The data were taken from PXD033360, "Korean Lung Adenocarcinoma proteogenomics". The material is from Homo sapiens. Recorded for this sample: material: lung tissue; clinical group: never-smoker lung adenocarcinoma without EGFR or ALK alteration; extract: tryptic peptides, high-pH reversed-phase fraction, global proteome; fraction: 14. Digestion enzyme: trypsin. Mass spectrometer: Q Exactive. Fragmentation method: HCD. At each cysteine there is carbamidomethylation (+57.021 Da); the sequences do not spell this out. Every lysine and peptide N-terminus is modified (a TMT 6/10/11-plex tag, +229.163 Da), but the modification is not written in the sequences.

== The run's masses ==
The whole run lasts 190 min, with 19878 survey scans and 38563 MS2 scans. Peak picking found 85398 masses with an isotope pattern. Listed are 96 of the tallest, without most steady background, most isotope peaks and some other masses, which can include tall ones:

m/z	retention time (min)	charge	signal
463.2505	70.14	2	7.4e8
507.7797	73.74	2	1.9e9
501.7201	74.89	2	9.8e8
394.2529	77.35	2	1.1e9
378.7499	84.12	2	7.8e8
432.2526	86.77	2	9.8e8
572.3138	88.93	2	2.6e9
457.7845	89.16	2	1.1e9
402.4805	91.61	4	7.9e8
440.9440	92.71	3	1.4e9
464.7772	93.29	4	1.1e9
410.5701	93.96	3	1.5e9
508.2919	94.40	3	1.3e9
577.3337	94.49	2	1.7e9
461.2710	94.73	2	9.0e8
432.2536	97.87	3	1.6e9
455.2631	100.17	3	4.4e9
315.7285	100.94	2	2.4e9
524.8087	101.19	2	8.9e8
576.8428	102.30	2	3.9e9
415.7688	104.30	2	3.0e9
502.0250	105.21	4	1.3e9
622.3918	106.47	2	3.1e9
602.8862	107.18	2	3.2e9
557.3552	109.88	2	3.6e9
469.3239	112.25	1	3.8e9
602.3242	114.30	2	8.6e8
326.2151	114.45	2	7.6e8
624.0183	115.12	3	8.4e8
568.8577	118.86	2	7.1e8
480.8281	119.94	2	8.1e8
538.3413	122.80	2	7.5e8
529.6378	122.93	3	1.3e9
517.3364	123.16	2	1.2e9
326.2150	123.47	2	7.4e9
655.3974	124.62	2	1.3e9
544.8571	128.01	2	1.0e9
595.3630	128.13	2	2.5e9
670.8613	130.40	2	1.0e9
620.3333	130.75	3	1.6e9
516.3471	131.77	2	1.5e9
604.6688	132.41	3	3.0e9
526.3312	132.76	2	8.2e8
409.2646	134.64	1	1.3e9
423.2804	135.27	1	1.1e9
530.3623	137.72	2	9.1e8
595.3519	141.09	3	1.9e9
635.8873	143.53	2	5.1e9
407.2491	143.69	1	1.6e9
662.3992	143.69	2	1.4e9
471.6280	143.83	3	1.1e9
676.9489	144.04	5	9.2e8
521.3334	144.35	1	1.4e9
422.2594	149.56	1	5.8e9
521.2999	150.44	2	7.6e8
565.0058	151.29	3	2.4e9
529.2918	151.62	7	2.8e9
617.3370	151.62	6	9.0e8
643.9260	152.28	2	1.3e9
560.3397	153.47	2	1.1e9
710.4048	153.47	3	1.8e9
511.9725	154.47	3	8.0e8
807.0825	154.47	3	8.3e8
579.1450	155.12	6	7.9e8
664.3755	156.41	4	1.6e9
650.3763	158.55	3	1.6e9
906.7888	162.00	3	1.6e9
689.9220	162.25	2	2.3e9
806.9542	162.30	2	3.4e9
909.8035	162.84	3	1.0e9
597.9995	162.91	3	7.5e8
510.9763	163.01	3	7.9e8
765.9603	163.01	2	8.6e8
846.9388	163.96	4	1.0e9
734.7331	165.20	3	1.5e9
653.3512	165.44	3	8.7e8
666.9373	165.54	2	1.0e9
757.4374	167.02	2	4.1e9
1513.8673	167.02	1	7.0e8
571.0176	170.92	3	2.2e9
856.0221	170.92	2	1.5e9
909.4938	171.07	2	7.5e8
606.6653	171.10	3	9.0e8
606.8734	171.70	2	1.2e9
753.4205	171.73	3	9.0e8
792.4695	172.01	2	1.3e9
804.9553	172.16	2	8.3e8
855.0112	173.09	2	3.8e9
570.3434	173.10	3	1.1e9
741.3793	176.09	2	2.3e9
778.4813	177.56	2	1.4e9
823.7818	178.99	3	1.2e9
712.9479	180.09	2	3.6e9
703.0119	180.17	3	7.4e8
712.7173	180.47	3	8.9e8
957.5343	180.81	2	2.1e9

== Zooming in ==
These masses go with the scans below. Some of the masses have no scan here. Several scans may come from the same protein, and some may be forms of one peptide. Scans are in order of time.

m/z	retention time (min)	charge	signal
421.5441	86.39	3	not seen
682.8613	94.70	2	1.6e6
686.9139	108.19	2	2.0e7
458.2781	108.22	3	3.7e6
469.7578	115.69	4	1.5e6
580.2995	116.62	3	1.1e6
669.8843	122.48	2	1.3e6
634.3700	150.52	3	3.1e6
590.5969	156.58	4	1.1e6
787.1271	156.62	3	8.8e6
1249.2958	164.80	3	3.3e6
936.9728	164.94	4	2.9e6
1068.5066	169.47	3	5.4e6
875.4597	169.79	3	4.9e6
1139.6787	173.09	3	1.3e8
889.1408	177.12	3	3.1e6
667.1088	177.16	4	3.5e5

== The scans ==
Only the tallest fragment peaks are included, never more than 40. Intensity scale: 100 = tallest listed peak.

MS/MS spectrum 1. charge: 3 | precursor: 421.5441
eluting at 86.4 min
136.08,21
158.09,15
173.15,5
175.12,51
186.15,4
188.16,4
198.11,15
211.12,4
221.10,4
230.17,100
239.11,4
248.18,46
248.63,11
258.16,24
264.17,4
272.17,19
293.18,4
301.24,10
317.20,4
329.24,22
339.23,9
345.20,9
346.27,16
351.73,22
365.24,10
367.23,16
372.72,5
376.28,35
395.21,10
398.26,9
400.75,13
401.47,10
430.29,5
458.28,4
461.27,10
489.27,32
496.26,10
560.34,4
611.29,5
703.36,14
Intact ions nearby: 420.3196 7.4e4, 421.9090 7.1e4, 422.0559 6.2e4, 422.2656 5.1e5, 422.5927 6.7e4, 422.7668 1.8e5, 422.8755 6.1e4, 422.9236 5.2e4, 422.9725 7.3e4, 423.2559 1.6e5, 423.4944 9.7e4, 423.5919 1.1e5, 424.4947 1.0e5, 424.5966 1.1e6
Annotated peaks: no ion series assigned
Top candidate: unidentified

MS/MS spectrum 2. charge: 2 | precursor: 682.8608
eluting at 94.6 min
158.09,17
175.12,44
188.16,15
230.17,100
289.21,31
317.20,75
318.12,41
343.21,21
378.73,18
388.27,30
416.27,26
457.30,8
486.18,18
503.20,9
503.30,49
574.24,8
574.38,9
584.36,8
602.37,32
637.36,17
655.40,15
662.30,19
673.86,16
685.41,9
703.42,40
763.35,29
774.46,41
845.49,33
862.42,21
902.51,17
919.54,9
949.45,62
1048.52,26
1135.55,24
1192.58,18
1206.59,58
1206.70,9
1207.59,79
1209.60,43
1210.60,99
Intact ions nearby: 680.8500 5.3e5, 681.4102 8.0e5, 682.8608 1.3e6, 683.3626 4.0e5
Annotated peaks:
* 158.09 = y1-17
* 175.12 = y1
* 230.17 = tag ion
* 289.21 = a1
* 317.20 = b1
* 318.12 = y2-17
* 388.27 = a2
* 416.27 = b2
* 503.20 = y4-17
* 503.30 = b3
* 574.24 = y5-17
* 574.38 = a4
* 584.36 = b4-18
* 602.37 = b4
* 662.30 = y6
* 673.86 = prec-18(2+)
* 685.41 = b5-18
* 703.42 = b5
* 763.35 = y7
* 774.46 = b6
* 845.49 = b7
* 862.42 = y8
* 902.51 = b8
* 949.45 = y9
* 1048.52 = y10
Top candidate: SVSVTAAGQCR [almost certain]

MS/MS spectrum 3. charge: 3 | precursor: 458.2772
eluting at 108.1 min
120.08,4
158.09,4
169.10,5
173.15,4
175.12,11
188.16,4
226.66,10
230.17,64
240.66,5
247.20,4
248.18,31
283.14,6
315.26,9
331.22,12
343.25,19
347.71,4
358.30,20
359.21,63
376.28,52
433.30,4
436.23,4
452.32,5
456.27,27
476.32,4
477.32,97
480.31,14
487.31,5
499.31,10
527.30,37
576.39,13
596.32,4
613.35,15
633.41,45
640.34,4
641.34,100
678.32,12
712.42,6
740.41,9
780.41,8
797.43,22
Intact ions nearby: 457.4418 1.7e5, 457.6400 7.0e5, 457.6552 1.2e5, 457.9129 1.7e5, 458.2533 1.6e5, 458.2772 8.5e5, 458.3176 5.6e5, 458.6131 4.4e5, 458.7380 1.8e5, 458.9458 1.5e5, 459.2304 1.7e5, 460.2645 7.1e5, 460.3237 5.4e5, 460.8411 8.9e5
Annotated peaks:
* 169.10 = int(PA)
* 230.17 = tag ion
* 283.14 = int(PAN)
* 331.22 = a1
* 359.21 = b1
* 376.28 = y1
* 456.27 = b2
* 477.32 = y2
* 499.31 = a3
* 527.30 = b3
* 576.39 = y3
* 613.35 = a4
* 633.41 = y4
* 641.34 = b4
* 712.42 = a5
* 740.41 = b5
* 780.41 = b6-17
* 797.43 = b6
Top candidate: EPANVGVTK [almost certain]

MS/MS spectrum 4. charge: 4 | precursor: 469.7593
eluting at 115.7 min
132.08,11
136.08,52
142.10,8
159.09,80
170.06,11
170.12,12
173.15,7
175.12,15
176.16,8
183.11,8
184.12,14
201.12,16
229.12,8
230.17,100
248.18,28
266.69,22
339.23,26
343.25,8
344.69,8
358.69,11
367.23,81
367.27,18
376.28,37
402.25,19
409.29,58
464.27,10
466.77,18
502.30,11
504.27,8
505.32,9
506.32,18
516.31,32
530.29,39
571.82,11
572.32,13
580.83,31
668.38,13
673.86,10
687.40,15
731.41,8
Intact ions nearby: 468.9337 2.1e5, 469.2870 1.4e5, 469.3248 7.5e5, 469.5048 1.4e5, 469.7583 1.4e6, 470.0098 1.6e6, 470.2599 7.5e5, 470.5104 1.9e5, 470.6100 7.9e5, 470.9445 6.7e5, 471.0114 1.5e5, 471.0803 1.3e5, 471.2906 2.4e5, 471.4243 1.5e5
Annotated peaks:
* 136.08 = immonium Y
* 159.09 = immonium W
* 184.12 = b1(2+)
* 201.12 = int(EV-28)
* 229.12 = int(EV)
* 230.17 = tag ion
* 266.69 = y2(2+)
* 339.23 = a1
* 358.69 = b3(2+)
* 367.23 = b1
* 376.28 = y1
* 402.25 = y5(2+)
* 466.77 = y6(2+)
* 502.30 = a2
* 516.31 = y7(2+)
* 530.29 = b2
* 571.82 = y8-18(2+)
* 572.32 = y8-18(2+) isotope
* 580.83 = y8(2+)
* 673.86 = y9(2+)
* 687.40 = y4-17
Top candidate: HYWEVEVGDRK [almost certain]

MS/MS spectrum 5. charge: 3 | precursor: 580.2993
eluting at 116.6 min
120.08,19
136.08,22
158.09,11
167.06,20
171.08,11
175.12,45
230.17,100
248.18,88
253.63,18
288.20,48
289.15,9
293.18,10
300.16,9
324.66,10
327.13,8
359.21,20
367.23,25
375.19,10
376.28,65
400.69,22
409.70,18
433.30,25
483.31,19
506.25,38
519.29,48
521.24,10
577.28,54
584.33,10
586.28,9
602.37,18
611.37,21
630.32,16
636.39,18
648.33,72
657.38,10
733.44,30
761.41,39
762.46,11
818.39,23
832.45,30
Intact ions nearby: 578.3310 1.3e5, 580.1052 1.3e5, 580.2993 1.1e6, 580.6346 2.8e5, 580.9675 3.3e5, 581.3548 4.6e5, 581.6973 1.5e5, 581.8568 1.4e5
Annotated peaks:
* 158.09 = y1-17
* 175.12 = y1
* 230.17 = tag ion
* 324.66 = y6(2+)
* 359.21 = b1
* 506.25 = b2
* 519.29 = y5
* 577.28 = b3
* 584.33 = b4-64
* 648.33 = b4
* 761.41 = y7
* 818.39 = b6-18
* 832.45 = y8
Top candidate: EM[Oxidation]AATSAAIETATAR [almost certain]

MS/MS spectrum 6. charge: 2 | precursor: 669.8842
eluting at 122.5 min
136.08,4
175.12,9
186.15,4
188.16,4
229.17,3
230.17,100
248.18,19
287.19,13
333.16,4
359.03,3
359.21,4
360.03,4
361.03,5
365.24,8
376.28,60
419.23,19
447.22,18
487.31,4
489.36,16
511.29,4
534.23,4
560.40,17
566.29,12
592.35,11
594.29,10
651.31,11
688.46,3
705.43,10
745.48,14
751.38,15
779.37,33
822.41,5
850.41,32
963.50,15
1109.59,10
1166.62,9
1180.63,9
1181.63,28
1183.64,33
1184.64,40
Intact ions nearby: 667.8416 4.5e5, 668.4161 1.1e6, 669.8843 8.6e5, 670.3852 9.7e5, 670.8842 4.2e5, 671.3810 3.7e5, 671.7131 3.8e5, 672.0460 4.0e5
Annotated peaks:
* 230.17 = tag ion
* 287.19 = b1
* 333.16 = int(FGQ)
* 376.28 = y1
* 419.23 = a2
* 447.22 = b2
* 489.36 = y2
* 560.40 = y3
* 566.29 = a3
* 594.29 = b3
* 651.31 = b4
* 688.46 = y4
* 745.48 = y5
* 751.38 = a5
* 779.37 = b5
* 822.41 = a6
* 850.41 = b6
* 963.50 = b7
Top candidate: GCFGQAIK [almost certain]

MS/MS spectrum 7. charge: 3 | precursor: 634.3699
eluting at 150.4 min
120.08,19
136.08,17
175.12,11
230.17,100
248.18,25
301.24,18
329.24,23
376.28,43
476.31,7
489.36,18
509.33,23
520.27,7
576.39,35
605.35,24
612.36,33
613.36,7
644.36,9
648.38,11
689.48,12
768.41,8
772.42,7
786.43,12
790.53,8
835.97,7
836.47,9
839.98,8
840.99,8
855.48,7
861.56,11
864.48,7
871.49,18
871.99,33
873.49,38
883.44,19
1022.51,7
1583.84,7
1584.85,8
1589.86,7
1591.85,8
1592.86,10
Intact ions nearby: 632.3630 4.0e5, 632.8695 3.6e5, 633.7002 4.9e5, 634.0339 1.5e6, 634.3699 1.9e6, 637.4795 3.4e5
Annotated peaks:
* 120.08 = immonium F
* 136.08 = immonium Y
* 230.17 = tag ion
* 301.24 = a1
* 329.24 = b1
* 376.28 = y1
* 476.31 = b2
* 489.36 = y2
* 509.33 = y7(2+)
* 520.27 = b6(2+)
* 576.39 = y3
* 605.35 = b3
* 648.38 = y9(2+)
* 689.48 = y4
* 768.41 = b4
* 786.43 = y11(2+)
* 790.53 = y5
* 861.56 = y6
* 883.44 = b5
* 1022.51 = b6-17
Top candidate: VFEYDRATLSLK isolated at M+1 [almost certain]

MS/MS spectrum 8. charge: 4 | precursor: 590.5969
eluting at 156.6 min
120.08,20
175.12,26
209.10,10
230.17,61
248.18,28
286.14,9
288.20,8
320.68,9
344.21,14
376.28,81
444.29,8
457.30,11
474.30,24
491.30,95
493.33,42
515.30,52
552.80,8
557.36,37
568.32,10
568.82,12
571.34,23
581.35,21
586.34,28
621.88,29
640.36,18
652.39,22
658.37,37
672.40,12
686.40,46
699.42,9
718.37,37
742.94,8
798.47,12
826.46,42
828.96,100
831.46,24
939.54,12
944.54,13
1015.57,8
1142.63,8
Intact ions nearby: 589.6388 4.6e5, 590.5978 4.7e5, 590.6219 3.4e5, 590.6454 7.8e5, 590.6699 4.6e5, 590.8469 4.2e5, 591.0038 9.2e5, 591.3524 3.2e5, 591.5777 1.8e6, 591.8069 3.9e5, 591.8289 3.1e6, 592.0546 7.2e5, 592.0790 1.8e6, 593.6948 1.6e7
Annotated peaks:
* 230.17 = tag ion
* 286.14 = int(LGD)
* 376.28 = y1
* 491.30 = y2
* 493.33 = b5(2+)
* 515.30 = b3
* 557.36 = b6(2+)
* 586.34 = prec-17(4+)
* 621.88 = b7(2+)
* 686.40 = b8(2+)
* 742.94 = b9(2+)
* 828.96 = b11(2+)
Top candidate: GLDIKQEELGDLVDK [almost certain]
Likely co-fragmented peptide: NLNSPALLEDSVIR/3 at m/z 590.67, with y1 175.12, y2 288.20, b2 457.30, y4 474.30, b3 571.34, b4 658.37, y6 718.37, b6 826.46, y7 831.46, b7 939.54, y8 944.54, y9 1015.57

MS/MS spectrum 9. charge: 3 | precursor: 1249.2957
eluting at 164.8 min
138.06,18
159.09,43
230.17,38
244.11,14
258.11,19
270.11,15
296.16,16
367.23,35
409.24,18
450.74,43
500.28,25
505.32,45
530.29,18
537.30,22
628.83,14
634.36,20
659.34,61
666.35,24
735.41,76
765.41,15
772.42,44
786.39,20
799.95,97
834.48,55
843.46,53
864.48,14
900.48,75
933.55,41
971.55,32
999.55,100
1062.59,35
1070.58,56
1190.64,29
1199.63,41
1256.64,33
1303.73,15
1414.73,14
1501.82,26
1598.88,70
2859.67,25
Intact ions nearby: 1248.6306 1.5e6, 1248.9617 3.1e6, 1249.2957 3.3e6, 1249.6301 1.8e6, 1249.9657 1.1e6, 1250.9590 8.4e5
Annotated peaks:
* 159.09 = immonium W
* 230.17 = tag ion
* 244.11 = int(GW)
* 258.11 = int(QE)
* 296.16 = int(PPT)
* 367.23 = b1
* 409.24 = int(PPTL)
* 450.74 = b6(2+)
* 500.28 = b7(2+)
* 505.32 = y2
* 530.29 = b2
* 537.30 = int(PPTLQ)
* 628.83 = b10(2+)
* 634.36 = y3
* 659.34 = b3
* 666.35 = int(PPTLQE)
* 735.41 = y4
* 772.42 = b4
* 786.39 = b12(2+)
* 799.95 = y12(2+)
* 834.48 = y5
* 843.46 = b5
* 900.48 = b6
* 933.55 = y6
* 971.55 = a7
* 999.55 = b7
* 1062.59 = y7
* 1070.58 = b8
* 1190.64 = y8
* 1199.63 = b9
* 1256.64 = b10
* 1303.73 = y9
* 1501.82 = y11
* 1598.88 = y12
Top candidate: HYELAGVAEGWEEGTEASPPTLQEVVTEKE isolated at M+2 [almost certain]

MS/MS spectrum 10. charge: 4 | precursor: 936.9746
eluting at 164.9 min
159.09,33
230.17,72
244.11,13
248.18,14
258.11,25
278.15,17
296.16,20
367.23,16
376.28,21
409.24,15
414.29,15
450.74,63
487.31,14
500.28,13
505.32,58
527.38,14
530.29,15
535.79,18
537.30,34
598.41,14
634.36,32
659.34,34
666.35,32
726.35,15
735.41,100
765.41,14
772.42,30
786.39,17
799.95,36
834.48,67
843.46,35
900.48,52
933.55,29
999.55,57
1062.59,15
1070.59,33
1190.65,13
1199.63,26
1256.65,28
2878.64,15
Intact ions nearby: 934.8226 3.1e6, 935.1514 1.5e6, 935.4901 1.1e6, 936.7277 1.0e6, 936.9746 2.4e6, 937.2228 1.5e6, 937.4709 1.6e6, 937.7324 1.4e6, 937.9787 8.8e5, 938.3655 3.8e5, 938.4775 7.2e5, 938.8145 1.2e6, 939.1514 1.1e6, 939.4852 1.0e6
Annotated peaks:
* 159.09 = immonium W
* 230.17 = tag ion
* 244.11 = int(GW)
* 258.11 = int(QE)
* 278.15 = int(PPT-18)
* 296.16 = int(PPT)
* 367.23 = b1
* 409.24 = int(PPTL)
* 450.74 = b6(2+)
* 487.31 = y2-18
* 500.28 = b7(2+)
* 505.32 = y2
* 530.29 = b2
* 535.79 = b8(2+)
* 537.30 = int(PPTLQ)
* 634.36 = y3
* 659.34 = b3
* 666.35 = int(PPTLQE)
* 735.41 = y4
* 772.42 = b4
* 786.39 = b12(2+)
* 799.95 = y12(2+)
* 834.48 = y5
* 843.46 = b5
* 900.48 = b6
* 933.55 = y6
* 999.55 = b7
* 1062.59 = y7
* 1070.59 = b8
* 1190.65 = y8
* 1199.63 = b9
* 1256.65 = b10
Top candidate: HYELAGVAEGWEEGTEASPPTLQEVVTEKE isolated at M+1 [almost certain]

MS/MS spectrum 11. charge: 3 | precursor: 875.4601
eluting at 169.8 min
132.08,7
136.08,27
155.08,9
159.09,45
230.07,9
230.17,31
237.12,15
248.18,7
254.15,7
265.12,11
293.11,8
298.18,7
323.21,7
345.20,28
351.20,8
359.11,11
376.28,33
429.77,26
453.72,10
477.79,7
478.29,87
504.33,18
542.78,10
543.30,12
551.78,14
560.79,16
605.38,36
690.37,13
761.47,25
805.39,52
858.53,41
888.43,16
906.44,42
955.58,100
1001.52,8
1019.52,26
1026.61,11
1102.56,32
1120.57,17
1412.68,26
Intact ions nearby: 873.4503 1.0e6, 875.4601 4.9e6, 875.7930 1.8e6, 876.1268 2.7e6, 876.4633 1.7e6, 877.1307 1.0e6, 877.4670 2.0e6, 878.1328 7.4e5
Annotated peaks:
* 136.08 = immonium Y
* 155.08 = int(PG)
* 159.09 = immonium W
* 230.17 = tag ion
* 237.12 = int(TY-28)
* 254.15 = int(PGV)
* 265.12 = int(TY)
* 293.11 = int(YE)
* 345.20 = b1
* 351.20 = int(PPGV)
* 376.28 = y1
* 429.77 = y6(2+)
* 478.29 = y7(2+)
* 504.33 = y2
* 543.30 = b3
* 605.38 = y3
* 690.37 = b4
* 761.47 = y5
* 805.39 = b5
* 858.53 = y6
* 888.43 = b6-18
* 906.44 = b6
* 955.58 = y7
* 1001.52 = b7-18
* 1019.52 = b7
* 1026.61 = y8
* 1102.56 = b8-18
* 1120.57 = b8
* 1412.68 = b10
Top candidate: DPTFDTITYEWAPPGVTQK [almost certain]

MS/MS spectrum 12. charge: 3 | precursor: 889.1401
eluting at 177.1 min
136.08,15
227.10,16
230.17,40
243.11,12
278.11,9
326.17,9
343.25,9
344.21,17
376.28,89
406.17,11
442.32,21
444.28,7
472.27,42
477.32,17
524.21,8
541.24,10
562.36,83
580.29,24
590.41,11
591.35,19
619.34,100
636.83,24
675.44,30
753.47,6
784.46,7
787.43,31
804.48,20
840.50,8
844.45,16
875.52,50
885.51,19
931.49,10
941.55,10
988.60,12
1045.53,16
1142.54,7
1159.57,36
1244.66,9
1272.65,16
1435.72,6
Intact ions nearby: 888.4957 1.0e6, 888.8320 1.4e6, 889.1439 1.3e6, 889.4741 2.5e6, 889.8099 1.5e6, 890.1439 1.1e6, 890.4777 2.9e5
Annotated peaks:
* 136.08 = immonium Y
* 230.17 = tag ion
* 243.11 = int(NQ)
* 278.11 = int(YN)
* 344.21 = b1
* 376.28 = y1
* 406.17 = int(YNQ)
* 444.28 = a2
* 472.27 = b2
* 541.24 = int(PAGSNN)
* 562.36 = y2
* 591.35 = a3
* 619.34 = b3
* 675.44 = y3
* 787.43 = b5
* 804.48 = y4
* 844.45 = b6
* 875.52 = y5
* 931.49 = b7
* 988.60 = y6
* 1045.53 = b8
* 1142.54 = b9-17
* 1159.57 = b9
* 1244.66 = a10
* 1272.65 = b10
* 1435.72 = b11
Top candidate: NQFPAGSNNIYNQIAELWK [almost certain]

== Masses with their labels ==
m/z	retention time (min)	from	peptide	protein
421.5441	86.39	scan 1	unlabelled	-
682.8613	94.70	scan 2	SVSVTAAGQCR	HIP1
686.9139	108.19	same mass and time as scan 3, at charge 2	EPANVGVTK	TPPP3
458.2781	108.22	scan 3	EPANVGVTK	TPPP3
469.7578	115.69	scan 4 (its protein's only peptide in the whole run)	HYWEVEVGDRK	BTN3A1 (or a close relative) (rests on one peptide)
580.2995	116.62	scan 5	EM[Oxidation]AATSAAIETATAR	HIP1
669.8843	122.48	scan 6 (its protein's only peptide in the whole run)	GCFGQAIK	LIMK1 (rests on one peptide)
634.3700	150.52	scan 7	VFEYDRATLSLK isolated at M+1	SMPDL3B
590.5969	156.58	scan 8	GLDIKQEELGDLVDK	HIP1
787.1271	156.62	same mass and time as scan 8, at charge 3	GLDIKQEELGDLVDK	HIP1
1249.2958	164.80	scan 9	HYELAGVAEGWEEGTEASPPTLQEVVTEKE isolated at M+2	HIP1
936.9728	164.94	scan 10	HYELAGVAEGWEEGTEASPPTLQEVVTEKE isolated at M+1	HIP1
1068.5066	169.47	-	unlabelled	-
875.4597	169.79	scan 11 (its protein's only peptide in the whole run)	DPTFDTITYEWAPPGVTQK	LMCD1 (rests on one peptide)
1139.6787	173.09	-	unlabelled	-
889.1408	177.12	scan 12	NQFPAGSNNIYNQIAELWK	SMPDL3B
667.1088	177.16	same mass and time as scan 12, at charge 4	NQFPAGSNNIYNQIAELWK	SMPDL3B

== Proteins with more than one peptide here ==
- Scans 2, 5, 8, 9 and 10: 4 peptides of Huntingtin-interacting protein 1 (HIP1, O00291). These scans cover residues 211-221, 771-800 and 1008-1037 of its 1037 residues.
- Scans 7 and 12: 2 peptides of Acid sphingomyelinase-like phosphodiesterase 3b (SMPDL3B, Q92485). These scans cover residues 141-159 and 324-335 of its 455 residues.